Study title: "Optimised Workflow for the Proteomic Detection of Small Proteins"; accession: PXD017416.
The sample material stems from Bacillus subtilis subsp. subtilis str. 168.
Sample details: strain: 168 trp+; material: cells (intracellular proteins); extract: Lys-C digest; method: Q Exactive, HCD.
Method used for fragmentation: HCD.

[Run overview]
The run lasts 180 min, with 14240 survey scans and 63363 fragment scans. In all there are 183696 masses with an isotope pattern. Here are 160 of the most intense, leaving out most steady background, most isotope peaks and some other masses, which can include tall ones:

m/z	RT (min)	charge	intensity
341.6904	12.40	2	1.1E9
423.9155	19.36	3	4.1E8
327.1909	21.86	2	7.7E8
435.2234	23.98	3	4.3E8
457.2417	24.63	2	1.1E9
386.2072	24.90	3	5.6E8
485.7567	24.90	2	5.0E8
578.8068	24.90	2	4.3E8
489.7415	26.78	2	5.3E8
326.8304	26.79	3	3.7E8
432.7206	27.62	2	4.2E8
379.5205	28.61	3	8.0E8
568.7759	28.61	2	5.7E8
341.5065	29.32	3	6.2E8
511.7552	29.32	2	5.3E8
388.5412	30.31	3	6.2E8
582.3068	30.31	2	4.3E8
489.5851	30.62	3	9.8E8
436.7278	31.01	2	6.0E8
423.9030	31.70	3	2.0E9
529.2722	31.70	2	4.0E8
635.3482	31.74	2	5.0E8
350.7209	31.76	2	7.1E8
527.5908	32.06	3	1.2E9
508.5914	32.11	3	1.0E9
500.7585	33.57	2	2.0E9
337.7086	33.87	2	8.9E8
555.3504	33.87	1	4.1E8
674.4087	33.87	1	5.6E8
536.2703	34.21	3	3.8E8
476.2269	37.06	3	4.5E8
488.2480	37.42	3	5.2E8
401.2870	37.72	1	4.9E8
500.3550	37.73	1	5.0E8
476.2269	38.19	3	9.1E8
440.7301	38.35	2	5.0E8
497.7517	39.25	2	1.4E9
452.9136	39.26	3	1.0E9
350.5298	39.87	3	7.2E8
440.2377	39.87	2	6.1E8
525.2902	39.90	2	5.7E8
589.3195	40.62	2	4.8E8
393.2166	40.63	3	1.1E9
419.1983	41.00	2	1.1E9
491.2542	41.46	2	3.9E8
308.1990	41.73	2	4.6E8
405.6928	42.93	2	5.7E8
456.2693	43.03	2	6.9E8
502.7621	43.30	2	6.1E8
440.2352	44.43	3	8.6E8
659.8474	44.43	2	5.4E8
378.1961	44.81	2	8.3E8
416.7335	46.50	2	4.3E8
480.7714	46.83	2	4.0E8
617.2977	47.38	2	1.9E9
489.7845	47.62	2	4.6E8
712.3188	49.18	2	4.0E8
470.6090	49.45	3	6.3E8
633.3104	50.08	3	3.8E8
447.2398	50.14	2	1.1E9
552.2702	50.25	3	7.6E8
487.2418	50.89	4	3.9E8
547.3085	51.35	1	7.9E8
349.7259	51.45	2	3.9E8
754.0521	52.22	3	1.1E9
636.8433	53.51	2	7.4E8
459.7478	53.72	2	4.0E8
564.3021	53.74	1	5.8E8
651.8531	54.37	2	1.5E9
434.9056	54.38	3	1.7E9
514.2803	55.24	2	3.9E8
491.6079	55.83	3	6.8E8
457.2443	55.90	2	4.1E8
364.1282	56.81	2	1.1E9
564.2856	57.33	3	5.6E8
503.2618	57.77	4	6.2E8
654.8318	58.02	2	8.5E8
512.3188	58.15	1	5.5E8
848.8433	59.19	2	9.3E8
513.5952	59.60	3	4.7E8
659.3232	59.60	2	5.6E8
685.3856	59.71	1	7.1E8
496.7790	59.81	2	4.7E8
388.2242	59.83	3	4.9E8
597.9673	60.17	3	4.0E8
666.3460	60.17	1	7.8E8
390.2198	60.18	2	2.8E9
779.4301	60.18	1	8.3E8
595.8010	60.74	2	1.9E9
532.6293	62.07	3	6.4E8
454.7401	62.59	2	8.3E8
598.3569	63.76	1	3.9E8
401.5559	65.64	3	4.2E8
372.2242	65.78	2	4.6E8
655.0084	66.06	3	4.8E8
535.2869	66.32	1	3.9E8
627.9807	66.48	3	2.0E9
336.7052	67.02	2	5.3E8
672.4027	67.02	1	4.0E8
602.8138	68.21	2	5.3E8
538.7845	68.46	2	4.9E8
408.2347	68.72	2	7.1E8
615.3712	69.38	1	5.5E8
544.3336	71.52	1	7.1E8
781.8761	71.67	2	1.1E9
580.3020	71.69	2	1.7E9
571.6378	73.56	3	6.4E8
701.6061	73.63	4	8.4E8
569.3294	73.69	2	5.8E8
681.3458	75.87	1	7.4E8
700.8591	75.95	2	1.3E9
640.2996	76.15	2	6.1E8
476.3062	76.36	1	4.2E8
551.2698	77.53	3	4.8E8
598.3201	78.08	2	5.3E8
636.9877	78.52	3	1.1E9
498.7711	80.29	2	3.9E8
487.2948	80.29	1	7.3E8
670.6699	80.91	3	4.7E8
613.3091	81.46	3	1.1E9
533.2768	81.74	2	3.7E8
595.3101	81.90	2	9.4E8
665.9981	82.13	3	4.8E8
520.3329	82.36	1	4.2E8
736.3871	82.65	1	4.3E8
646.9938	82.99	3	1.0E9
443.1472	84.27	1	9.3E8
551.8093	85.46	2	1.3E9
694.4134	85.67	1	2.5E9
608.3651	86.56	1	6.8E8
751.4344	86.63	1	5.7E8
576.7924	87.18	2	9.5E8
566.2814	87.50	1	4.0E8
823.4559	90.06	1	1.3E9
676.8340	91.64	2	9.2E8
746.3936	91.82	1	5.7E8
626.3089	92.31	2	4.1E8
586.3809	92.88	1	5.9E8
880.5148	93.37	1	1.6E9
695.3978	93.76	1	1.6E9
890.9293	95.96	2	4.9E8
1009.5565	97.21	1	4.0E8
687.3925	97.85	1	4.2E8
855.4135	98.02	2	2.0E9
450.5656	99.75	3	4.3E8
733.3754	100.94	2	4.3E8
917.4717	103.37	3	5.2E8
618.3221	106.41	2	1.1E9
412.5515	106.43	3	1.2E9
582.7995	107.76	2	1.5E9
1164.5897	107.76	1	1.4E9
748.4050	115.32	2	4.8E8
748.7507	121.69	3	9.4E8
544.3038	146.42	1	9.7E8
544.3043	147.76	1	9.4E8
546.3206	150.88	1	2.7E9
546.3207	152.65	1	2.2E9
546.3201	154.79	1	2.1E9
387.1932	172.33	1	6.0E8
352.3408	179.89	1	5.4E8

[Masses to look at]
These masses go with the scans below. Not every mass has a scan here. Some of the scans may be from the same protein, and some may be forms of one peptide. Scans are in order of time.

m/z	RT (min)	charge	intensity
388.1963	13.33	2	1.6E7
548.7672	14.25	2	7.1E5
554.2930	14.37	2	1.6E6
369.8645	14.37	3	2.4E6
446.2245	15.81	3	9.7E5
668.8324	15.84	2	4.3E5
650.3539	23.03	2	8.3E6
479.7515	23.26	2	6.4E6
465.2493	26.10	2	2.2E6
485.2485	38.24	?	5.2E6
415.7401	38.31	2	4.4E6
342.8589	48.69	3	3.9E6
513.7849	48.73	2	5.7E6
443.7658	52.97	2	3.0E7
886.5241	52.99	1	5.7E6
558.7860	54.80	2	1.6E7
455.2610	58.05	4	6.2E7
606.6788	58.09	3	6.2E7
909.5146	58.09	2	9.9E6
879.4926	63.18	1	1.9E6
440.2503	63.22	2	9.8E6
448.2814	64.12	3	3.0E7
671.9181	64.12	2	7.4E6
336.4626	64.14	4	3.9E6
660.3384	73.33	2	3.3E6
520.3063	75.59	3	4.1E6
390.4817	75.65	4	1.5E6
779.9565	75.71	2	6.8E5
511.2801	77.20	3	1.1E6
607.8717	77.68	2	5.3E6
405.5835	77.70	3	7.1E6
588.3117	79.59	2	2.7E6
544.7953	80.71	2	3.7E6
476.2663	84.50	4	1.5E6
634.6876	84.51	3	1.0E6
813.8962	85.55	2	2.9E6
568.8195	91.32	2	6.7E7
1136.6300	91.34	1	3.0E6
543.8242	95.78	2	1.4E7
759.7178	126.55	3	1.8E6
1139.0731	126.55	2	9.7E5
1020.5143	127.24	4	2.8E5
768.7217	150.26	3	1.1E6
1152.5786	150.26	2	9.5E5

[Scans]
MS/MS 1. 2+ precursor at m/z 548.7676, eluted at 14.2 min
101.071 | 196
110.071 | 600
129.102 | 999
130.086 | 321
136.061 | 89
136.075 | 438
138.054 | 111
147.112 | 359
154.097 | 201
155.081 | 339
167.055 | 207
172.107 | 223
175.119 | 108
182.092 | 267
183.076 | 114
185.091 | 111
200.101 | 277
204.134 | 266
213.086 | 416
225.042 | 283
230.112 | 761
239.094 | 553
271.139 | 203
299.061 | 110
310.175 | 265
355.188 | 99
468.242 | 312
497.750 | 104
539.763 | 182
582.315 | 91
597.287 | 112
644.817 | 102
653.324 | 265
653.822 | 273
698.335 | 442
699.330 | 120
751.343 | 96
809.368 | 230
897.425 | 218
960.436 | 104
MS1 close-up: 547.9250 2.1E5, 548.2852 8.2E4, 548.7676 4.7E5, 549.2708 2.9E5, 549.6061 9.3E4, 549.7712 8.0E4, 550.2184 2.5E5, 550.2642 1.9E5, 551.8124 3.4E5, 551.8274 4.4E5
Best hit: QAAQTEGTYK
Confidence: firm
Could also be: nothing close
Matched peaks: 147.112: y1, 310.175: y2, 468.242: y4, 597.287: y5, 698.335: y6, 897.425: y8, 200.101: b2, 271.139: b3, 129.102: y1-H2O, 130.086: y1-NH3, 809.368: y7-NH3, 182.092: b2-H2O, 183.076: b2-NH3, 101.071: a1, 172.107: a2, 539.763: precursor-H2O^2, 136.075: Imm-Y

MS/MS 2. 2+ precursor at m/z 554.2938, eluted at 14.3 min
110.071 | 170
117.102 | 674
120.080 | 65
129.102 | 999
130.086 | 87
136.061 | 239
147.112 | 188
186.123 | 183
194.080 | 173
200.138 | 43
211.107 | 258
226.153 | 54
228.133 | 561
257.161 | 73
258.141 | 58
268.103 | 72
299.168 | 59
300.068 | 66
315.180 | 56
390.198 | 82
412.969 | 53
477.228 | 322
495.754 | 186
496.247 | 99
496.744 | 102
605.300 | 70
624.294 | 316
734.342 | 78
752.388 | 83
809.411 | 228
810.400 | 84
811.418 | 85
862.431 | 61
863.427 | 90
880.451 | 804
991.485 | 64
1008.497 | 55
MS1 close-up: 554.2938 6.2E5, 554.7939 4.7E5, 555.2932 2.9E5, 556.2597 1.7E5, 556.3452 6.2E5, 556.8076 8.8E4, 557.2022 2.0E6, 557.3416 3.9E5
Best hit: VQAGKFSNEK
Confidence: firm
Could also be: nothing close
Matched peaks: 147.112: y1, 390.198: y3, 477.228: y4, 624.294: y5, 752.388: y6, 809.411: y7, 880.451: y8, 1008.497: y9, 228.133: b2, 299.168: b3, 129.102: y1-H2O, 130.086: y1-NH3, 258.141: y2-H2O, 862.431: y8-H2O, 863.427: y8-NH3, 991.485: y9-NH3, 495.754: y9-H2O^2, 496.247: y9-NH3^2, 211.107: b2-NH3, 200.138: a2, 186.123: internal-GK, 257.161: internal-AGK, 120.080: Imm-F, 496.744: y9-NH3^2 13C

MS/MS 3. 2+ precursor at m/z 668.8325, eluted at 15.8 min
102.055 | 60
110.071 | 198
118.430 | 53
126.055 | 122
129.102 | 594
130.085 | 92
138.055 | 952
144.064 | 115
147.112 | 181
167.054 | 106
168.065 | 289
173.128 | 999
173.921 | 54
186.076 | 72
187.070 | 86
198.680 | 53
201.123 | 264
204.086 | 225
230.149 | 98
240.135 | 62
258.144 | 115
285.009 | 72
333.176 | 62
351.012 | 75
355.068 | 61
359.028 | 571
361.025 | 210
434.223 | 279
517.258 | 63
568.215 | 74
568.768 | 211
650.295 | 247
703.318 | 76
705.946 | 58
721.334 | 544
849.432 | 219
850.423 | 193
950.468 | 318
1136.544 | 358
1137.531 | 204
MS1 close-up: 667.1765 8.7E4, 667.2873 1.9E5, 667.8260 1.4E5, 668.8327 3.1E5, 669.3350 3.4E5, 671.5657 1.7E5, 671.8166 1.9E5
Best hit: SLGETKASETGEK
Confidence: firm
Could also be: nothing close
Matched peaks: 147.112: y1, 333.176: y3, 434.223: y4, 650.295: y6, 721.334: y7, 849.432: y8, 950.468: y9, 1136.544: y11, 568.768: y11^2, 201.123: b2, 258.144: b3, 129.102: y1-H2O, 130.085: y1-NH3, 703.318: y7-H2O, 240.135: b3-H2O, 173.128: a2, 230.149: a3, 187.070: internal-GE, 102.055: Imm-E

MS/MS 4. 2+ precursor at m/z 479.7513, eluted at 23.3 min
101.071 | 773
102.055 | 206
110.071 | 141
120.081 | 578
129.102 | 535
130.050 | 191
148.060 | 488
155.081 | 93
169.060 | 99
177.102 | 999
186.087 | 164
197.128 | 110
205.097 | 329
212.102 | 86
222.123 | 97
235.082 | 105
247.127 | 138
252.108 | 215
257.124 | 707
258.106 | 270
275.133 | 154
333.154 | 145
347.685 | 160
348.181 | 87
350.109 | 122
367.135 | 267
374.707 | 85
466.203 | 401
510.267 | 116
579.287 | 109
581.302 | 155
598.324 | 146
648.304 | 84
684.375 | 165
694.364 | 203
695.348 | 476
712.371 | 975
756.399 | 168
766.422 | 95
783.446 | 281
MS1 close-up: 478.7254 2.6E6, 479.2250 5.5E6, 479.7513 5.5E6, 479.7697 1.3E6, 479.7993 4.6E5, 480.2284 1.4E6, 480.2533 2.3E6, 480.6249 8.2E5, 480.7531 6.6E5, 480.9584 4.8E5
Best hit: QLREANVE
Confidence: fair
Could also be: nothing close
Matched peaks: 148.060: y1, 247.127: y2, 598.324: b5, 712.371: b6, 130.050: y1-H2O, 510.267: b4-NH3, 581.302: b5-NH3, 694.364: b6-H2O, 695.348: b6-NH3, 347.685: b6-H2O^2, 348.181: b6-NH3^2, 101.071: a1, 684.375: a6, 102.055: Imm-E

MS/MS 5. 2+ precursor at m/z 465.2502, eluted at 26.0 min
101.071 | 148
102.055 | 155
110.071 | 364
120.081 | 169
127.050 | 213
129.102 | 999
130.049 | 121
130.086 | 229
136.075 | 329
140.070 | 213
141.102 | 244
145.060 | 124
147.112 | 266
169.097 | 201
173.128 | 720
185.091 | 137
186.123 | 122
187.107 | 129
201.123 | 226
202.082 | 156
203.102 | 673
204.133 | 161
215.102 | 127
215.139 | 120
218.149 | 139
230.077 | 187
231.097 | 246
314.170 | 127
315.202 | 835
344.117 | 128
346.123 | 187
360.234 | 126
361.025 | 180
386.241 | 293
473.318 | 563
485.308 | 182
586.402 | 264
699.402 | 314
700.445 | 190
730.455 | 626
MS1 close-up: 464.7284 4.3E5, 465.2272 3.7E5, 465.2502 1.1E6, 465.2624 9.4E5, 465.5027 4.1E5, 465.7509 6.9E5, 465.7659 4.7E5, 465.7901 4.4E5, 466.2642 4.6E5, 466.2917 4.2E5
Best hit: TEDVVAPAK
Confidence: firm
Could also be: nothing close
Matched peaks: 147.112: y1, 218.149: y2, 315.202: y3, 386.241: y4, 485.308: y5, 699.402: y7, 231.097: b2, 346.123: b3, 129.102: y1-H2O, 130.086: y1-NH3, 201.123: y2-NH3, 203.102: a2, 314.170: internal-DVV, 102.055: Imm-E

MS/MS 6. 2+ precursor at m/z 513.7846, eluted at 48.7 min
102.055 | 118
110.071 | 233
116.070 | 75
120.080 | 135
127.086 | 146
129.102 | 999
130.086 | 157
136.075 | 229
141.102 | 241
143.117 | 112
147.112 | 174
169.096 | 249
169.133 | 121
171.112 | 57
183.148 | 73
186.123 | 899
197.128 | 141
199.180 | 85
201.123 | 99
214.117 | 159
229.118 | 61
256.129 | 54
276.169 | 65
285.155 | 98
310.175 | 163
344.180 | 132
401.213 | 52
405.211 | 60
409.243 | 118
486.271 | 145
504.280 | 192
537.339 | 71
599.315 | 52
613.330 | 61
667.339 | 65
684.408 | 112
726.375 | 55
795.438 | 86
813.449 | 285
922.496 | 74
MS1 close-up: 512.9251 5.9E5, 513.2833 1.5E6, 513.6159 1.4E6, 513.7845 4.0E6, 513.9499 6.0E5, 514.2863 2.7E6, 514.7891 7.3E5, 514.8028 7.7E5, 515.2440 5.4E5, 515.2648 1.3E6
Best hit: NVEFKVYK
Confidence: firm
Could also be: nothing close
Matched peaks: 147.112: y1, 310.175: y2, 409.243: y3, 537.339: y4, 684.408: y5, 813.449: y6, 214.117: b2, 129.102: y1-H2O, 130.086: y1-NH3, 795.438: y6-H2O, 186.123: a2, 405.211: internal-EFK, 504.280: internal-VEFK, 102.055: Imm-E, 120.080: Imm-F, 136.075: Imm-Y

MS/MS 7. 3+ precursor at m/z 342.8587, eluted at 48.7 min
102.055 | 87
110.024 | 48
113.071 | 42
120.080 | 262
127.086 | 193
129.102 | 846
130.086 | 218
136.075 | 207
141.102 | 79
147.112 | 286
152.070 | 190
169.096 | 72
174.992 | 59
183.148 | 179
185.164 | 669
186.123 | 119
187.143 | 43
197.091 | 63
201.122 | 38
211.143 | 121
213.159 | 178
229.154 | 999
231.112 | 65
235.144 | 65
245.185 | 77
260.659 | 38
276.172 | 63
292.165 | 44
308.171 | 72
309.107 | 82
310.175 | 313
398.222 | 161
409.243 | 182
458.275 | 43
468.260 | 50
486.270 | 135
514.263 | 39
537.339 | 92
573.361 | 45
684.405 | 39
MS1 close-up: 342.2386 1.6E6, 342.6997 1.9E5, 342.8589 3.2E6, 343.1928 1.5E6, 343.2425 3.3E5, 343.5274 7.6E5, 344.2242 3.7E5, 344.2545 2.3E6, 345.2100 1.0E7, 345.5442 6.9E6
Same neutral mass as scan 6, at another charge and at about the same time. Recurring here: scan 6's y1, y2, y3, y4 and y5.
Best hit: NVEFKVYK
Confidence: firm
Could also be: nothing close
Matched peaks: 147.112: y1, 310.175: y2, 409.243: y3, 537.339: y4, 684.405: y5, 129.102: y1-H2O, 130.086: y1-NH3, 292.165: y2-H2O, 260.659: y4-NH3^2, 398.222: y6-H2O^2, 197.091: b2-NH3, 186.123: a2, 102.055: Imm-E, 120.080: Imm-F, 136.075: Imm-Y

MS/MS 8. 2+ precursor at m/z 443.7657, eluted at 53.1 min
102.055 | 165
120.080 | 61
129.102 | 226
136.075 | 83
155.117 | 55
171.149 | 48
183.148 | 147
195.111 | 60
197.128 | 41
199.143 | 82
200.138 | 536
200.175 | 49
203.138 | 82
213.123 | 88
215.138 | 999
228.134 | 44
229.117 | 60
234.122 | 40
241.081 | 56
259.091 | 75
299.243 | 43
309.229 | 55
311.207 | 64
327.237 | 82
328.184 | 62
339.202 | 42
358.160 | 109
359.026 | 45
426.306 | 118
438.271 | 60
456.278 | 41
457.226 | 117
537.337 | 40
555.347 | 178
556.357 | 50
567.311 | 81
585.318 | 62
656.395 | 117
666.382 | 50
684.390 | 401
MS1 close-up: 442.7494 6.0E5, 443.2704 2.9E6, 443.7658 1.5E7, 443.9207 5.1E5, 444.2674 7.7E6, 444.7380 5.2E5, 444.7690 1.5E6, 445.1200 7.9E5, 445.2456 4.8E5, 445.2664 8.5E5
Best hit: KVVVEEIA
Confidence: good
Could also be: nothing close
Matched peaks: 203.138: y2, 327.237: b3, 426.306: b4, 555.347: b5, 684.390: b6, 309.229: b3-H2O, 537.337: b5-H2O, 666.382: b6-H2O, 200.175: a2, 299.243: a3, 656.395: a6, 328.184: internal-VVE, 358.160: internal-VEE, 457.226: internal-VVEE, 102.055: Imm-E

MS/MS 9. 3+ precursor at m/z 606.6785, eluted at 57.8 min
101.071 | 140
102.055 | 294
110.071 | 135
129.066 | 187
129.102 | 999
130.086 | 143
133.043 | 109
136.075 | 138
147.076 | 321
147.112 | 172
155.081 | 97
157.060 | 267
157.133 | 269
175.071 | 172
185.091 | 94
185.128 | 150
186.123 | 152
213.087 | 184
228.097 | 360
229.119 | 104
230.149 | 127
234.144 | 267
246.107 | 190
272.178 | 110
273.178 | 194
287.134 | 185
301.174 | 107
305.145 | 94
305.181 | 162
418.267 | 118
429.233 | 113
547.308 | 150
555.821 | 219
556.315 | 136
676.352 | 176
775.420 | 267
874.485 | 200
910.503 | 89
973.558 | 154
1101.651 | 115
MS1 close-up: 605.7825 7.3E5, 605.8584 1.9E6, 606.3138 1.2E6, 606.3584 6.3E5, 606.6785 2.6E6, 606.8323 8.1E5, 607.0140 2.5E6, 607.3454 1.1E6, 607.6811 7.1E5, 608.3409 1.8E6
Best hit: SSAIETKKVVVEEIASK
Confidence: firm
Could also be: nothing close
Matched peaks: 147.112: y1, 234.144: y2, 305.181: y3, 418.267: y4, 547.308: y5, 676.352: y6, 775.420: y7, 874.485: y8, 973.558: y9, 1101.651: y10, 175.071: b2, 246.107: b3, 129.102: y1-H2O, 130.086: y1-NH3, 429.233: y8-NH3^2, 157.060: b2-H2O, 228.097: b3-H2O, 147.076: a2, 157.133: internal-AI-CO, 185.128: internal-AI, 229.119: internal-VE, 230.149: internal-TK, 102.055: Imm-E

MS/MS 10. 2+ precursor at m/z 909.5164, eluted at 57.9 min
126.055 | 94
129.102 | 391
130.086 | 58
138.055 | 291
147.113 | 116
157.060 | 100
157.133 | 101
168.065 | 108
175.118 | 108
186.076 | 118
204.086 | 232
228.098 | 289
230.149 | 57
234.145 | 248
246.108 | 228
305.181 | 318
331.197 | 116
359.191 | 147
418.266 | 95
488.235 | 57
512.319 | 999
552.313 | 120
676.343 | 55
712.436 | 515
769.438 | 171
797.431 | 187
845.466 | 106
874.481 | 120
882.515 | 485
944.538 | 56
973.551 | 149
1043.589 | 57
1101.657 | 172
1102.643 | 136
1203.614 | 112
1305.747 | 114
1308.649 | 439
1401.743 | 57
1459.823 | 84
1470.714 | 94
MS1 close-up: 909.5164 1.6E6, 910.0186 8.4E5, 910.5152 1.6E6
The same neutral mass as scan 9, in a different charge state and at about the same time. The peaks in common include scan 9's y1, y2, y3, y4, y6, y8, y9 and y10.
Best hit: SSAIETKKVVVEEIASK
Confidence: firm
Could also be: nothing close
Matched peaks: 147.113: y1, 234.145: y2, 305.181: y3, 418.266: y4, 676.343: y6, 874.481: y8, 973.551: y9, 1101.657: y10, 1459.823: y13, 246.108: b3, 359.191: b4, 488.235: b5, 845.466: b8, 944.538: b9, 129.102: y1-H2O, 130.086: y1-NH3, 157.060: b2-H2O, 228.098: b3-H2O, 331.197: a4

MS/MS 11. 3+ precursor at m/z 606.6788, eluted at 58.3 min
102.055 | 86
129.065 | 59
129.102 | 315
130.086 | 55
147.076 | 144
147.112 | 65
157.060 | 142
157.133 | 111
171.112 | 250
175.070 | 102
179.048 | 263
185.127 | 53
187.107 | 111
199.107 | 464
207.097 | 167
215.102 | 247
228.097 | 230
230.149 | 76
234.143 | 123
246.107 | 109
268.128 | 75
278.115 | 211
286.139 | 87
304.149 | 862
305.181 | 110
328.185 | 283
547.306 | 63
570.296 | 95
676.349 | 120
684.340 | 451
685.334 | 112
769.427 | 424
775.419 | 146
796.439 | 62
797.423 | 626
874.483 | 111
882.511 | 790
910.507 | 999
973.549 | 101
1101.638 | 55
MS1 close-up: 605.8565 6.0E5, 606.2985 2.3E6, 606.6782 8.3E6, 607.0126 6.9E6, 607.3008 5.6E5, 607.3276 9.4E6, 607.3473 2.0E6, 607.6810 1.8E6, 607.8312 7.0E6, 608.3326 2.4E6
The same precursor as scan 9. Recurring here: that scan's y2, y3, y5, y6, y7, y8, y9 and y10.
Best hit: SSAIETKKVVVEEIASK
Confidence: firm
Could also be: nothing close
Matched peaks: 147.112: y1, 234.143: y2, 305.181: y3, 547.306: y5, 676.349: y6, 775.419: y7, 874.483: y8, 973.549: y9, 1101.638: y10, 175.070: b2, 246.107: b3, 129.102: y1-H2O, 130.086: y1-NH3, 157.060: b2-H2O, 228.097: b3-H2O, 147.076: a2, 102.055: Imm-E

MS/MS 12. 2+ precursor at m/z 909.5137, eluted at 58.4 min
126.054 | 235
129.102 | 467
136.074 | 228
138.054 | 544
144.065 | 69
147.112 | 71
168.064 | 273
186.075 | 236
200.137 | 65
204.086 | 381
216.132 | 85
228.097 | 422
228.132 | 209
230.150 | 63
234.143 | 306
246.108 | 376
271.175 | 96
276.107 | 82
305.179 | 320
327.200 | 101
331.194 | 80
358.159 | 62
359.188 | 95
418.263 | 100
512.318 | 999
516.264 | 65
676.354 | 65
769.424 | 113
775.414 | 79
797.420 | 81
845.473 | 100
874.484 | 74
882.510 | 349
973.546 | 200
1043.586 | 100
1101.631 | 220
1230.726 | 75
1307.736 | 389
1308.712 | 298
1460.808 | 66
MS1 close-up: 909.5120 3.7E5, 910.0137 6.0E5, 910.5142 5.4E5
Same neutral mass as scan 9, in a different charge state. Recurring here: scan 9's y2, y3, y4, y6, y7, y8, y9 and y10.
Best hit: SSAIETKKVVVEEIASK
Confidence: firm
Could also be: nothing close
Matched peaks: 147.112: y1, 234.143: y2, 305.179: y3, 418.263: y4, 676.354: y6, 775.414: y7, 874.484: y8, 973.546: y9, 1101.631: y10, 246.108: b3, 359.188: b4, 845.473: b8, 1043.586: b10, 129.102: y1-H2O, 216.132: y2-H2O, 228.097: b3-H2O, 331.194: a4, 358.159: internal-VEE

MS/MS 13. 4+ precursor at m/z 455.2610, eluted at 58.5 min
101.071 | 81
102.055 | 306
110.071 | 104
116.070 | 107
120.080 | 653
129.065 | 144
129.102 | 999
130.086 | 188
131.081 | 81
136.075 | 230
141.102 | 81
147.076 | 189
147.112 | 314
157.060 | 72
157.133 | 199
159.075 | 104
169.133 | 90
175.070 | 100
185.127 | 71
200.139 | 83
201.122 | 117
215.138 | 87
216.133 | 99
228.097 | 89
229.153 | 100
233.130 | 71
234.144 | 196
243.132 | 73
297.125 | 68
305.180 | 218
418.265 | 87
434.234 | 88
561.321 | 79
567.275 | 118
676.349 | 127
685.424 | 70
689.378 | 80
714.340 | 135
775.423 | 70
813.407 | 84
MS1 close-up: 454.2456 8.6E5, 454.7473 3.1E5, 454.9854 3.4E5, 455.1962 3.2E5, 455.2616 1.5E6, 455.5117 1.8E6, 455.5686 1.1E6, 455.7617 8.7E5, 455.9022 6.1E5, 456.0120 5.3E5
The same neutral mass as scan 11, at another charge and at about the same time. Shared peaks include that scan's b2, y1, y2, y3, y6 and y7.
Best hit: SSAIETKKVVVEEIASK
Confidence: good
Could also be: nothing close
Matched peaks: 147.112: y1, 234.144: y2, 305.180: y3, 418.265: y4, 676.349: y6, 775.423: y7, 175.070: b2, 129.102: y1-H2O, 130.086: y1-NH3, 216.133: y2-H2O, 201.122: y4-NH3^2, 157.060: b2-H2O, 228.097: b3-H2O, 147.076: a2, 102.055: Imm-E

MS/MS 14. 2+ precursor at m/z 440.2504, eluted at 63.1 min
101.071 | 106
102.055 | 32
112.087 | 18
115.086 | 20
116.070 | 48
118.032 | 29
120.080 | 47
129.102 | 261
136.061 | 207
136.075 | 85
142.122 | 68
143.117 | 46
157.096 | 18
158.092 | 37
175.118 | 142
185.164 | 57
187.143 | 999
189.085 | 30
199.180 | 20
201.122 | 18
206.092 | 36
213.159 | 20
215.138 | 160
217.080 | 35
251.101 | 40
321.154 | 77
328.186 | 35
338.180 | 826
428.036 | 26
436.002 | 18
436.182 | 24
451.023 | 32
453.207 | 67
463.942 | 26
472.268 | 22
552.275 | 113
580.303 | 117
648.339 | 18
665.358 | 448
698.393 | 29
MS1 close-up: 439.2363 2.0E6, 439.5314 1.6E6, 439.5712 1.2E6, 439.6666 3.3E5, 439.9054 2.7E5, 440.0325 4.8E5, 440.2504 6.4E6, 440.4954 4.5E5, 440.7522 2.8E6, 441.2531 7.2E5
Best hit: TIIVDYR
Confidence: firm
Could also be: nothing close
Matched peaks: 175.118: y1, 338.180: y2, 453.207: y3, 552.275: y4, 665.358: y5, 215.138: b2, 158.092: y1-NH3, 321.154: y2-NH3, 436.182: y3-NH3, 187.143: a2, 185.164: internal-IV-CO, 213.159: internal-IV, 328.186: internal-IVD, 112.087: Imm-R-NH3, 136.075: Imm-Y

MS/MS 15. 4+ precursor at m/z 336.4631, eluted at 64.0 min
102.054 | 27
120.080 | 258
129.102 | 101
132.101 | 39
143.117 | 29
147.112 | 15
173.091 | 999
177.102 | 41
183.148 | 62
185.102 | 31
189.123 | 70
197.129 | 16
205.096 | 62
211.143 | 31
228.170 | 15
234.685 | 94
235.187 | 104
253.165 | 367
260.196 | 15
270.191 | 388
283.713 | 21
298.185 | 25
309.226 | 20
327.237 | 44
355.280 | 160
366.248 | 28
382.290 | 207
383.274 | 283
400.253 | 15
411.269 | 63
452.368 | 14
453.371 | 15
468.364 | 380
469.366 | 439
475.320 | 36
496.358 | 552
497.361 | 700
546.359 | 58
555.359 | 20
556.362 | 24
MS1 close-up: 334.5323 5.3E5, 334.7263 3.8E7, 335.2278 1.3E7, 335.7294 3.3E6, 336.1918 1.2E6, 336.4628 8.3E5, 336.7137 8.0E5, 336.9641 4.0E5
Best hit: KVVVEEIASKLK
Confidence: good
Could also be: nothing close
Matched peaks: 147.112: y1, 260.196: y2, 475.320: y4, 546.359: y5, 228.170: b2, 327.237: b3, 129.102: y1-H2O, 211.143: b2-NH3, 309.226: b3-H2O, 102.054: Imm-E

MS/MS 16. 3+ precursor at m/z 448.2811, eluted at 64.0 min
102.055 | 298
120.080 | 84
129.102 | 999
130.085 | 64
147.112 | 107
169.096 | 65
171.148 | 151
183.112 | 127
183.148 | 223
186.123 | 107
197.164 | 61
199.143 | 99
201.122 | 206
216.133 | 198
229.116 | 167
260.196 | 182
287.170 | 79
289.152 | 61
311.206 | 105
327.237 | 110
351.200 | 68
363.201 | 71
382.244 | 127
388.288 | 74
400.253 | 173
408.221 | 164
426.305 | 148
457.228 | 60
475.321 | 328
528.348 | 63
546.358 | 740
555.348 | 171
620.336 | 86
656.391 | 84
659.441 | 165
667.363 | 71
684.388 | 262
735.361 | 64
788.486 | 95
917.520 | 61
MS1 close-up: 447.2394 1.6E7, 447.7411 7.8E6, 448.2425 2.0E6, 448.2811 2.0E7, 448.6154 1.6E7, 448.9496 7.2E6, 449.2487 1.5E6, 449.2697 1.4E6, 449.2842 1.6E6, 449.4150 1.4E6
Same neutral mass as scan 15, in a different charge state and at about the same time. The peaks in common include scan 15's b3, y1, y2, y4 and y5.
Best hit: KVVVEEIASKLK
Confidence: firm
Could also be: nothing close
Matched peaks: 147.112: y1, 260.196: y2, 388.288: y3, 475.321: y4, 546.358: y5, 659.441: y6, 788.486: y7, 917.520: y8, 327.237: b3, 426.305: b4, 555.348: b5, 684.388: b6, 129.102: y1-H2O, 130.085: y1-NH3, 528.348: y5-H2O, 667.363: b6-NH3, 656.391: a6, 171.148: internal-VV-CO, 199.143: internal-VV, 201.122: internal-VE-CO, 216.133: internal-SK, 229.116: internal-VE, 287.170: internal-ASK, 400.253: internal-IASK, 457.228: internal-VVEE, 102.055: Imm-E

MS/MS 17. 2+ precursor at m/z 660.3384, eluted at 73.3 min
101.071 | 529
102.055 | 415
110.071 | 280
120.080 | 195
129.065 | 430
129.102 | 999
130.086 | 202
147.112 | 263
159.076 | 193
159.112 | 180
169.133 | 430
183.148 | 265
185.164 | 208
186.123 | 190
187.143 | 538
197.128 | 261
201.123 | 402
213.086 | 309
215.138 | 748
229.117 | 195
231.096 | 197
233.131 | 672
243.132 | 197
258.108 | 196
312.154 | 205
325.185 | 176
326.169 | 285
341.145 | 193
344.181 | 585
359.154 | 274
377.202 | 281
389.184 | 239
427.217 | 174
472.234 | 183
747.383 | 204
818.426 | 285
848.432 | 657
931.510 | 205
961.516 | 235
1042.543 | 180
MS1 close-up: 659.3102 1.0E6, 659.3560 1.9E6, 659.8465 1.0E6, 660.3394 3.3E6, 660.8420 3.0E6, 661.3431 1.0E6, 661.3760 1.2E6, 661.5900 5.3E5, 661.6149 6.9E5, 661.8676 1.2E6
Best hit: GAETLTEQLTEK
Confidence: firm
Could also be: nothing close
Matched peaks: 147.112: y1, 377.202: y3, 747.383: y6, 848.432: y7, 961.516: y8, 129.065: b2, 258.108: b3, 359.154: b4, 472.234: b5, 129.102: y1-H2O, 130.086: y1-NH3, 341.145: b4-H2O, 101.071: a2, 326.169: internal-ETL-H2O, 344.181: internal-ETL, 102.055: Imm-E

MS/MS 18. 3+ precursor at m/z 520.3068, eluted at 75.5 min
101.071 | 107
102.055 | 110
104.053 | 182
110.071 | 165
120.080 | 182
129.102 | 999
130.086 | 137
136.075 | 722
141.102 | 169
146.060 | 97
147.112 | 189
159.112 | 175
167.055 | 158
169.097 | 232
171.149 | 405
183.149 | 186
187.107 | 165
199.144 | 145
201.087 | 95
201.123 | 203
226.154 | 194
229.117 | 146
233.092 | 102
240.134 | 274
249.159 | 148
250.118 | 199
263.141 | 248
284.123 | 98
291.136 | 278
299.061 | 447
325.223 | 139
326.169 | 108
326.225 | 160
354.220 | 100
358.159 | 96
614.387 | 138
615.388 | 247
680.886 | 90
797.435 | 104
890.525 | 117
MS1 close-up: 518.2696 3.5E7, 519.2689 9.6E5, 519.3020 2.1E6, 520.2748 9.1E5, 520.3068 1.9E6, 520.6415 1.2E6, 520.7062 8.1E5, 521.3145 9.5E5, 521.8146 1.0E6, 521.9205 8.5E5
Best hit: VVVEEIASKLKESK
Confidence: tentative
Could also be: nothing close
Matched peaks: 147.112: y1, 890.525: y8, 680.886: y12^2, 199.144: b2, 129.102: y1-H2O, 130.086: y1-NH3, 171.149: a2, 102.055: Imm-E

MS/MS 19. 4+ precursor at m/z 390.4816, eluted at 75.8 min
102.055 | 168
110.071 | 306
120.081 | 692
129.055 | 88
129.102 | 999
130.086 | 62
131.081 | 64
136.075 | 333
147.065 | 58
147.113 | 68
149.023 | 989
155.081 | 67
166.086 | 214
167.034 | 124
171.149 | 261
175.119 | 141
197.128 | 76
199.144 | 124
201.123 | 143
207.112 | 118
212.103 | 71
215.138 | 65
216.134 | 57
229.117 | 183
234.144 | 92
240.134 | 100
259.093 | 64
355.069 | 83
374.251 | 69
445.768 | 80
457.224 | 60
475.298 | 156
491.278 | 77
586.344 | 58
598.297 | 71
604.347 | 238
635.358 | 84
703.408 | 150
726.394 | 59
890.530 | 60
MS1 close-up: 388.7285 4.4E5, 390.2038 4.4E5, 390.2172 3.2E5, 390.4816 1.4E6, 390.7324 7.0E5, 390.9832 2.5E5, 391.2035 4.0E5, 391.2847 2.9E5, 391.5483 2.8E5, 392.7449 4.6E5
Best hit: VVVEEIASKLKESK
Confidence: good
Could also be: nothing close
Matched peaks: 147.113: y1, 234.144: y2, 491.278: y4, 890.530: y8, 445.768: y8^2, 199.144: b2, 129.102: y1-H2O, 130.086: y1-NH3, 216.134: y2-H2O, 171.149: a2, 102.055: Imm-E

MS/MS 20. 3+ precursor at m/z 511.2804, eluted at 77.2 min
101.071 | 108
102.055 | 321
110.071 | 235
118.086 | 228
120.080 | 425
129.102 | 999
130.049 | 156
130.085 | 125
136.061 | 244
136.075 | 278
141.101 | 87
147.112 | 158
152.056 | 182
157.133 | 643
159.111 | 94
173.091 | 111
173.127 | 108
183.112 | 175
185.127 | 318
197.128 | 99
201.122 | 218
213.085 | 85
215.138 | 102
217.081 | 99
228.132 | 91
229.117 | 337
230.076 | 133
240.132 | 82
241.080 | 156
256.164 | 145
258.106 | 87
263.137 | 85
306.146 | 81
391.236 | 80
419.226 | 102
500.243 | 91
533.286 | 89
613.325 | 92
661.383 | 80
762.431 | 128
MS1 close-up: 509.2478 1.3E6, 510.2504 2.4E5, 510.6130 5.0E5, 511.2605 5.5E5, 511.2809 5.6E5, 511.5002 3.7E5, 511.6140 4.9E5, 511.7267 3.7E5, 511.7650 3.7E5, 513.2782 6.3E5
Best hit: AILDEDITKASVEK
Confidence: good
Could also be: nothing close
Matched peaks: 147.112: y1, 533.286: y5, 661.383: y6, 762.431: y7, 185.127: b2, 129.102: y1-H2O, 130.085: y1-NH3, 157.133: a2, 102.055: Imm-E

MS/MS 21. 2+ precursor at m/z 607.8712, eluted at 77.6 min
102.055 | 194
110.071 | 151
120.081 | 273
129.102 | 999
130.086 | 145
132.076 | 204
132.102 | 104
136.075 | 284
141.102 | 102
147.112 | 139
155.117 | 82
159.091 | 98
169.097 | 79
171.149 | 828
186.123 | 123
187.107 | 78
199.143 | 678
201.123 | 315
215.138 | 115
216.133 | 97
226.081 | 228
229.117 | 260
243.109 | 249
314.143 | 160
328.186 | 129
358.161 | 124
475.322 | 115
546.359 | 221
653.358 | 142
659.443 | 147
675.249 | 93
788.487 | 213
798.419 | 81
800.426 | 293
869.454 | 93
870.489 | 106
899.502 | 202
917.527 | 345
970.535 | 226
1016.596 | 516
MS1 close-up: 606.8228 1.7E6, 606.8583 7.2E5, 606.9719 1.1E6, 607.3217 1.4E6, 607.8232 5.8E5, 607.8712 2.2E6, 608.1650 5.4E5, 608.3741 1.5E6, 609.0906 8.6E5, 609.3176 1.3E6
Against scan 16, the neutral mass is about 128.09 Da lighter. Shared peaks include that scan's y1, y4, y5, y6, y7 and y8. Shifted by that mass: scan 16's b3 to 199.143 (b2 here).
Best hit: VVVEEIASKLK
Confidence: firm
Could also be: nothing close
Matched peaks: 147.112: y1, 475.322: y4, 546.359: y5, 659.443: y6, 788.487: y7, 917.527: y8, 1016.596: y9, 199.143: b2, 129.102: y1-H2O, 130.086: y1-NH3, 171.149: a2, 328.186: internal-VVE, 358.161: internal-VEE, 102.055: Imm-E

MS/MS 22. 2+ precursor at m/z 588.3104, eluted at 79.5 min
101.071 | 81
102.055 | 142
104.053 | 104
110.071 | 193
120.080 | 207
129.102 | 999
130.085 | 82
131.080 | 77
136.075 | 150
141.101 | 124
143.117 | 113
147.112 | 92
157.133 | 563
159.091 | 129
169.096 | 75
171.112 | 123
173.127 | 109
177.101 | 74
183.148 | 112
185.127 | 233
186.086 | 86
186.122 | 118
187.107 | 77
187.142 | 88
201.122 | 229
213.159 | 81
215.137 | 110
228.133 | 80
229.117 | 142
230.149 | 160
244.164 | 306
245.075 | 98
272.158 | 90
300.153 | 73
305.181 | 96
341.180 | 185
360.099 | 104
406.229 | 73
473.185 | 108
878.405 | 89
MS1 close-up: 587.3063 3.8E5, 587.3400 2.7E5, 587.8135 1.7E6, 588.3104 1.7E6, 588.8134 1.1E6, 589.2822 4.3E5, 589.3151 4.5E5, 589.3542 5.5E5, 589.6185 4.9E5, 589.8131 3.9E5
Best hit: AILDEDITKAS
Confidence: fair
Could also be: nothing close
Matched peaks: 305.181: y3, 406.229: y4, 878.405: y8, 185.127: b2, 157.133: a2, 102.055: Imm-E

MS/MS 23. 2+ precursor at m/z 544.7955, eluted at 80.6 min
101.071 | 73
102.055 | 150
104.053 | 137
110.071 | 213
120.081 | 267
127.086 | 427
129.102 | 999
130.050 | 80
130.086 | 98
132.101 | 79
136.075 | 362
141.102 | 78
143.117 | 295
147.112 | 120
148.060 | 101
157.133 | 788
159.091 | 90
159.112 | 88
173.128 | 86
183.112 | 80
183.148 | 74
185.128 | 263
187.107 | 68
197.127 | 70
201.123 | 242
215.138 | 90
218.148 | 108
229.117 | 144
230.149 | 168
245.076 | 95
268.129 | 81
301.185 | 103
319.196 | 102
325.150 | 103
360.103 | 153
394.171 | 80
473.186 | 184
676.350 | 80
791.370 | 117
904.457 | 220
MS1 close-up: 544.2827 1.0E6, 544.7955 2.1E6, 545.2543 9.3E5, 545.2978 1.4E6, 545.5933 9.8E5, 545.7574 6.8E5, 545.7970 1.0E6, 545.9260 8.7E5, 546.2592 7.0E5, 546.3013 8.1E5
Best hit: AILDEDITKA
Confidence: firm
Could also be: nothing close
Matched peaks: 218.148: y2, 319.196: y3, 676.350: y6, 791.370: y7, 904.457: y8, 185.128: b2, 201.123: y2-NH3, 301.185: y3-H2O, 157.133: a2, 360.103: internal-DED, 473.186: internal-LDED, 102.055: Imm-E

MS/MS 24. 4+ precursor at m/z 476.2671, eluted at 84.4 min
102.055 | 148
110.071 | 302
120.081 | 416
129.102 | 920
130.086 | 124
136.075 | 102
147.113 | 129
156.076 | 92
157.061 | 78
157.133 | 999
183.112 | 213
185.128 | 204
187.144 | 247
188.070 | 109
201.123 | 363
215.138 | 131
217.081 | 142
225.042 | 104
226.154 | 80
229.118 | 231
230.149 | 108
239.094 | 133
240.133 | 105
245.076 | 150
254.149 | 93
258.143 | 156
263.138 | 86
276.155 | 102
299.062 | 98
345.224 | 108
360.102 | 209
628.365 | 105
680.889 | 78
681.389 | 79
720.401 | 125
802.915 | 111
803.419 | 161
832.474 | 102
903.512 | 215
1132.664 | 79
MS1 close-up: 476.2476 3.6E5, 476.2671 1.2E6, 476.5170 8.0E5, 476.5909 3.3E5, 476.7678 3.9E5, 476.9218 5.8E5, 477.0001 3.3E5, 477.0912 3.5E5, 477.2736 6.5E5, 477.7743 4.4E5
Compared with scan 20, this peptide measures about 370.22 Da heavier. The peaks in common include scan 20's b2 and y1. Shifted by that mass: scan 20's y5 to 903.512 (y8 here), y7 to 1132.664 (y10 here).
Best hit: AILDEDITKASVEKIEK
Confidence: firm
Could also be: nothing close
Matched peaks: 147.113: y1, 276.155: y2, 832.474: y7, 903.512: y8, 1132.664: y10, 680.889: y12^2, 802.915: y14^2, 185.128: b2, 129.102: y1-H2O, 130.086: y1-NH3, 258.143: y2-H2O, 628.365: y5-H2O, 157.133: a2, 360.102: internal-DED, 102.055: Imm-E, 681.389: y12^2 13C, 803.419: y14^2 13C

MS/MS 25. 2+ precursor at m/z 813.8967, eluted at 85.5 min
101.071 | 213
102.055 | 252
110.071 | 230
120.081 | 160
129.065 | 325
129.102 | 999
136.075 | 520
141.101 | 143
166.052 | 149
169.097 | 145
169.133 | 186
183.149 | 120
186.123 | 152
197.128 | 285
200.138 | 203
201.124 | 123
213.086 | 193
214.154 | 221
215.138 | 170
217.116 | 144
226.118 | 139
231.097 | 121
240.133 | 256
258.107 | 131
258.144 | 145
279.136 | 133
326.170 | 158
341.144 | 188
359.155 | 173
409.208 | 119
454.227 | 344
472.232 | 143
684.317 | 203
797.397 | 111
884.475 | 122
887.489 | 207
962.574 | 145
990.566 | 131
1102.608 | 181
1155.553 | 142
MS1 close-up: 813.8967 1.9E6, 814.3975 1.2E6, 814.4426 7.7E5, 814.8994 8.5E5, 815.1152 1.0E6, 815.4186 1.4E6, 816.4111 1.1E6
Compared with scan 17, this peptide measures about 307.12 Da heavier. The peaks in common include scan 17's b2, b3 and b4. Moved by the same mass: scan 17's y1 to 454.227 (y4 here), y3 to 684.317 (y6 here), y7 to 1155.553 (y10 here).
Best hit: GAETLTEQLTEKGYS
Confidence: firm
Could also be: nothing close
Matched peaks: 454.227: y4, 684.317: y6, 797.397: y7, 1155.553: y10, 129.065: b2, 258.107: b3, 359.155: b4, 341.144: b4-H2O, 101.071: a2, 102.055: Imm-E, 136.075: Imm-Y

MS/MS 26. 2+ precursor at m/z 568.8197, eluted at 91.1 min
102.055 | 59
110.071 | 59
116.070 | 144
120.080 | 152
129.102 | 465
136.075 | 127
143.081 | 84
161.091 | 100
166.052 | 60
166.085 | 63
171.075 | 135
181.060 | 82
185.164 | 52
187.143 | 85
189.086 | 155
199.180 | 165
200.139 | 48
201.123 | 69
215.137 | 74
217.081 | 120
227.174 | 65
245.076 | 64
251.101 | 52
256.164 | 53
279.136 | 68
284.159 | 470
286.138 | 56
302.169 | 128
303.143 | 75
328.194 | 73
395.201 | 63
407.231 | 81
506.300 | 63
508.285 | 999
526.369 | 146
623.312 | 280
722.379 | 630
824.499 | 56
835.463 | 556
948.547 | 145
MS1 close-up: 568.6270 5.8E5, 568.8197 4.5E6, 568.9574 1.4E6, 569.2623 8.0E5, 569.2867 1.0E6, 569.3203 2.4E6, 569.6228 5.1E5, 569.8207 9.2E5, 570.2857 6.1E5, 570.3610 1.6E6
Best hit: STIIVDYRGL
Confidence: firm
Could also be: nothing close
Matched peaks: 508.285: y4, 623.312: y5, 722.379: y6, 835.463: y7, 948.547: y8, 189.086: b2, 302.169: b3, 328.194: y3-NH3, 171.075: b2-H2O, 284.159: b3-H2O, 161.091: a2, 187.143: internal-TI-CO, 199.180: internal-II-CO, 215.137: internal-TI, 227.174: internal-II, 136.075: Imm-Y

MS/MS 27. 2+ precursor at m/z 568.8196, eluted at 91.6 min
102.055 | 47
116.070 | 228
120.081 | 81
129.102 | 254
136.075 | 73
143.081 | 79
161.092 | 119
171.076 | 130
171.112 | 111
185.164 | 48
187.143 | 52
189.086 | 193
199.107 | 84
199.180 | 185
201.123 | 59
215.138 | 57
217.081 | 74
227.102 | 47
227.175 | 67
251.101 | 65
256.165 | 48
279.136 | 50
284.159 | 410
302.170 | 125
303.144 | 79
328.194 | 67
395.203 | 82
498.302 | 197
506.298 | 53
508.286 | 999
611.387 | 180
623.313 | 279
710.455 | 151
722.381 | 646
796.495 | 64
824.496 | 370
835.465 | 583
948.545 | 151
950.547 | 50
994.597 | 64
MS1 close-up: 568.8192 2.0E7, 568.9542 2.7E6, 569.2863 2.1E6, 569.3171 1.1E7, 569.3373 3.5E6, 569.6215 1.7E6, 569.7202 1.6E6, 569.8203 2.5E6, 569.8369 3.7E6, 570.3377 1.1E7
The same precursor as scan 26. The peaks in common include that scan's b2, b3, y4, y5, y6, y7 and y8.
Best hit: STIIVDYRGL
Confidence: firm
Could also be: nothing close
Matched peaks: 508.286: y4, 623.313: y5, 722.381: y6, 835.465: y7, 948.545: y8, 189.086: b2, 302.170: b3, 171.112: y2-H2O, 328.194: y3-NH3, 171.076: b2-H2O, 284.159: b3-H2O, 161.092: a2, 187.143: internal-TI-CO, 199.180: internal-II-CO, 215.138: internal-TI, 227.175: internal-II, 136.075: Imm-Y

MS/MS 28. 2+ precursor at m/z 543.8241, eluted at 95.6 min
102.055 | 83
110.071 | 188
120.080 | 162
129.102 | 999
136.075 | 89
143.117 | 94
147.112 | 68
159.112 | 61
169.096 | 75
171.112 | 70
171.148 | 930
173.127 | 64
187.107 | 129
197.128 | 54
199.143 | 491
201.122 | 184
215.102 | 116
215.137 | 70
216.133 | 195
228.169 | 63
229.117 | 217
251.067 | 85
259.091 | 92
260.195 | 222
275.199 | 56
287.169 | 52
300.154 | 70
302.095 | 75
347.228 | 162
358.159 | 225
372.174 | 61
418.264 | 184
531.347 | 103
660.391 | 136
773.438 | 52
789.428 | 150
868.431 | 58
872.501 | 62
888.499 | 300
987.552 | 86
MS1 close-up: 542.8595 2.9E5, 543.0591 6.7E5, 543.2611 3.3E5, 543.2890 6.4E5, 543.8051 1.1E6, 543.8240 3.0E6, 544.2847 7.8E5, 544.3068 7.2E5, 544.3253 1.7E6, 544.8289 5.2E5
Relative to scan 21, the neutral mass is about 128.09 Da lighter. Recurring here: that scan's b2. Shifted by that mass: that scan's y4 to 347.228 (y3 here), y5 to 418.264 (y4 here), y6 to 531.347 (y5 here), y7 to 660.391 (y6 here), y8 to 789.428 (y7 here).
Best hit: VVVEEIASKL
Confidence: firm
Could also be: nothing close
Matched peaks: 260.195: y2, 347.228: y3, 418.264: y4, 531.347: y5, 660.391: y6, 789.428: y7, 888.499: y8, 199.143: b2, 171.148: a2, 201.122: internal-VE-CO, 216.133: internal-SK, 229.117: internal-VE, 259.091: internal-EE, 287.169: internal-ASK, 358.159: internal-VEE, 372.174: internal-EEI, 102.055: Imm-E

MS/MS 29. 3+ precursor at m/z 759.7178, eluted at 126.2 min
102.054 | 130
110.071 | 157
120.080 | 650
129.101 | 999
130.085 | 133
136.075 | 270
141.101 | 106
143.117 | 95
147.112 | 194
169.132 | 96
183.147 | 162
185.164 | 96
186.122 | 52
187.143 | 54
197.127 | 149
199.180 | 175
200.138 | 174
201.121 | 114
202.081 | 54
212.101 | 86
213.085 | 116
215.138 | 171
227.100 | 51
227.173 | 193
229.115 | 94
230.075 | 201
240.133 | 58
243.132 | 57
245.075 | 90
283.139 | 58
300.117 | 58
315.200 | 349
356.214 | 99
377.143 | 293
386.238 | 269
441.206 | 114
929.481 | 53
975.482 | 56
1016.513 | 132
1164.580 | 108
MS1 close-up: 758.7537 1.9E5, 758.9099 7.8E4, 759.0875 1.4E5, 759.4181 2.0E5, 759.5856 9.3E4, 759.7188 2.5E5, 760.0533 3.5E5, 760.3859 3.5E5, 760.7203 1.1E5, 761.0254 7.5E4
Against scan 5, the neutral mass is about 1347.65 Da heavier. The peaks in common include scan 5's y1, y3 and y4.
Best hit: NDFLTGPNAIAFSTEDVVAPAK
Confidence: good
Could also be: nothing close
Matched peaks: 147.112: y1, 315.200: y3, 386.238: y4, 929.481: y9, 1016.513: y10, 230.075: b2, 377.143: b3, 129.101: y1-H2O, 130.085: y1-NH3, 200.138: y2-H2O, 201.121: y2-NH3, 202.081: a2, 240.133: internal-APA, 283.139: internal-PNA, 102.054: Imm-E, 120.080: Imm-F

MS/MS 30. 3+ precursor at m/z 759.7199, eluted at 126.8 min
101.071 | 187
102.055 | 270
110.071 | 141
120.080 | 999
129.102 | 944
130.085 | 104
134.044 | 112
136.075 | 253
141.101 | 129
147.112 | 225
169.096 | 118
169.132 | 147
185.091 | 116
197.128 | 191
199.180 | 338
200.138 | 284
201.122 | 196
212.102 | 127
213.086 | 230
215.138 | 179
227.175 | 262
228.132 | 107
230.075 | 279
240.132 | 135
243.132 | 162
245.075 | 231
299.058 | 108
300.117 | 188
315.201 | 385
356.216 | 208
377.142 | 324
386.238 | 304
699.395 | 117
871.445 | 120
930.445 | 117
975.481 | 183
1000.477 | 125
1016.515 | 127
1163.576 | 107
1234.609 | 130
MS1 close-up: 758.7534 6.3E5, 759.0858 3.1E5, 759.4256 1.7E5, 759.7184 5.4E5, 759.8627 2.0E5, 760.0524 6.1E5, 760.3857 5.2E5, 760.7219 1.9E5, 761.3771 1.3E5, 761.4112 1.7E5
Same precursor as scan 29. The peaks in common include scan 29's b2, b3, y1, y3, y4 and y10.
Best hit: NDFLTGPNAIAFSTEDVVAPAK
Confidence: good
Could also be: nothing close
Matched peaks: 147.112: y1, 315.201: y3, 386.238: y4, 699.395: y7, 1016.515: y10, 1163.576: y11, 1234.609: y12, 230.075: b2, 377.142: b3, 129.102: y1-H2O, 130.085: y1-NH3, 200.138: y2-H2O, 201.122: y2-NH3, 240.132: internal-APA, 102.055: Imm-E, 120.080: Imm-F

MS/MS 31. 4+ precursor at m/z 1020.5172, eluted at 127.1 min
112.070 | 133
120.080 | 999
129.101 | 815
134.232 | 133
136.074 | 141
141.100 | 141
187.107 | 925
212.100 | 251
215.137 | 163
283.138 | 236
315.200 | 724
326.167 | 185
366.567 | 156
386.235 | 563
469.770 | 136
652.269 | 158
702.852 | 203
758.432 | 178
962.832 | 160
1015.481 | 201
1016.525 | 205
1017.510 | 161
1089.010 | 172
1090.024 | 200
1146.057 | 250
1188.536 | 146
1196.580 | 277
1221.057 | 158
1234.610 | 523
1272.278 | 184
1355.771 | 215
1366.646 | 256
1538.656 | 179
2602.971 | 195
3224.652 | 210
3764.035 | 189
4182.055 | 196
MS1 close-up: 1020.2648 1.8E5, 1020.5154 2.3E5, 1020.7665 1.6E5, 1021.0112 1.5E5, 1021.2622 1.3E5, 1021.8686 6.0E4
Best hit: NTM(ox)TRRAVEQAELNGLNDFLTGPNAIAFSTEDVVAPAK isolated at M+2
Confidence: tentative
Could also be: nothing close
Matched peaks: 315.200: y3, 386.235: y4, 1016.525: y10, 1234.610: y12, 283.138: b7^3, 1015.481: b18^2, 1089.010: b19^2, 129.101: y1-H2O, 120.080: Imm-F

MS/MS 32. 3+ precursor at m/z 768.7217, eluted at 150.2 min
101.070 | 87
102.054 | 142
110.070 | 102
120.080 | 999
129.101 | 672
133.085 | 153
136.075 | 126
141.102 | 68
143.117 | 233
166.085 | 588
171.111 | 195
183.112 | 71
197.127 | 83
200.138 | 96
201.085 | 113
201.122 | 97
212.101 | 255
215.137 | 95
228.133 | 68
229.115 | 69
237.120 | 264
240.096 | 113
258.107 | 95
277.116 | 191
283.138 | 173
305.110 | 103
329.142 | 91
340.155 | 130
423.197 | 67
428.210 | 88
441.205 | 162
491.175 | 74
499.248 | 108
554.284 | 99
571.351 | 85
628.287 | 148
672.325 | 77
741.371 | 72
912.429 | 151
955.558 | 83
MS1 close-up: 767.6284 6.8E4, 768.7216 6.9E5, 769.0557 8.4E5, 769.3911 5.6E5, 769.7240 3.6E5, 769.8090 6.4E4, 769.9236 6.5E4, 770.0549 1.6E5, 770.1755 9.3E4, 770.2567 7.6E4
Best hit: AVEQAELNGLNDFLTGPNAIAF
Confidence: good
Could also be: nothing close
Matched peaks: 166.085: y1, 237.120: y2, 171.111: b2, 428.210: b4, 499.248: b5, 628.287: b6, 741.371: b7, 912.429: b9, 672.325: y7-NH3, 143.117: a2, 197.127: internal-LT-H2O, 200.138: internal-LN-CO, 201.085: internal-AE, 201.122: internal-VE-CO, 212.101: internal-PN, 215.137: internal-LT, 228.133: internal-LN, 229.115: internal-VE, 240.096: internal-EQ-H2O, 258.107: internal-EQ, 283.138: internal-PNA, 329.142: internal-EQA, 101.070: Imm-Q, 102.054: Imm-E, 120.080: Imm-F

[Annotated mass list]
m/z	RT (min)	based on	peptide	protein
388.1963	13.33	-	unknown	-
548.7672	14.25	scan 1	QAAQTEGTYK	spoIIB
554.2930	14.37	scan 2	VQAGKFSNEK	spoIIB
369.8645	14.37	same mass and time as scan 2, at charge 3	VQAGKFSNEK	spoIIB
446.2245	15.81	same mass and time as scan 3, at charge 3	SLGETKASETGEK	spoIIB
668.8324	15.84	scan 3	SLGETKASETGEK	spoIIB
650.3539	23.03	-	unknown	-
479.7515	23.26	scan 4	QLREANVE (uncertain)	rplJ, if the peptide is right
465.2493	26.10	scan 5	TEDVVAPAK	rplJ
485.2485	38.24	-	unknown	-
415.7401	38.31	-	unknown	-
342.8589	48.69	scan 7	NVEFKVYK	rplJ
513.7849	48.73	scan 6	NVEFKVYK	rplJ
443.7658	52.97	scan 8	KVVVEEIA	rplJ
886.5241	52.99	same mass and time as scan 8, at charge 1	KVVVEEIA	rplJ
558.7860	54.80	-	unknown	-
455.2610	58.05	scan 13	SSAIETKKVVVEEIASK	rplJ
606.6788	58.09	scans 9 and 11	SSAIETKKVVVEEIASK	rplJ
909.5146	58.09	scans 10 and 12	SSAIETKKVVVEEIASK	rplJ
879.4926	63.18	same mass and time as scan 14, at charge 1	TIIVDYR	rplJ
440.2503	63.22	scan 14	TIIVDYR	rplJ
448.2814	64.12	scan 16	KVVVEEIASKLK	rplJ
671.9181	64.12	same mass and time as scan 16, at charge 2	KVVVEEIASKLK	rplJ
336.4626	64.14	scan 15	KVVVEEIASKLK	rplJ
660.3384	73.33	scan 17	GAETLTEQLTEK	spoIIB
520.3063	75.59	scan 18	VVVEEIASKLKESK (uncertain)	rplJ, if the peptide is right
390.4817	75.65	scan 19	VVVEEIASKLKESK	rplJ
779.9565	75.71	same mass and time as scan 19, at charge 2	VVVEEIASKLKESK	rplJ
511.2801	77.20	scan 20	AILDEDITKASVEK	spoIIB
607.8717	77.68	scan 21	VVVEEIASKLK	rplJ
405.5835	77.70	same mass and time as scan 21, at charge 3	VVVEEIASKLK	rplJ
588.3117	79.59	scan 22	AILDEDITKAS (uncertain)	spoIIB, if the peptide is right
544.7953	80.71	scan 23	AILDEDITKA	spoIIB
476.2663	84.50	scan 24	AILDEDITKASVEKIEK	spoIIB
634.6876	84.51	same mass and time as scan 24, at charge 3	AILDEDITKASVEKIEK	spoIIB
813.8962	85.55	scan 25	GAETLTEQLTEKGYS	spoIIB
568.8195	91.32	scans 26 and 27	STIIVDYRGL	rplJ
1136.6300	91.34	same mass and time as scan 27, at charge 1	STIIVDYRGL	rplJ
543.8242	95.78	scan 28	VVVEEIASKL	rplJ
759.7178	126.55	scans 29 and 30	NDFLTGPNAIAFSTEDVVAPAK	rplJ
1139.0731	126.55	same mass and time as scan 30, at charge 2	NDFLTGPNAIAFSTEDVVAPAK	rplJ
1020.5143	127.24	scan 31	NTM(ox)TRRAVEQAELNGLNDFLTGPNAIAFSTEDVVAPAK isolated at M+2 (uncertain)	rplJ, if the peptide is right
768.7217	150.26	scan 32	AVEQAELNGLNDFLTGPNAIAF	rplJ
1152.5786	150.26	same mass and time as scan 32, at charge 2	AVEQAELNGLNDFLTGPNAIAF	rplJ

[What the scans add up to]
- Scans 1, 2, 3, 17, 20, 23, 24 and 25: 8 peptides of Stage II sporulation protein B (spoIIB, P37575). These scans cover residues 170-179, 183-207 and 273-302 of its 332 residues. Scan 22 may belong here too.
- Scans 5, 6, 7, 8, 9, 10, 11, 12, 13, 14, 15, 16, 19, 21, 26, 27, 28, 29, 30 and 32: 12 peptides of Large ribosomal subunit protein uL10 (rplJ, P42923). These scans cover residues 2-33, 49-56 and 63-94 of its 166 residues. Scans 4, 18 and 31 may belong here too.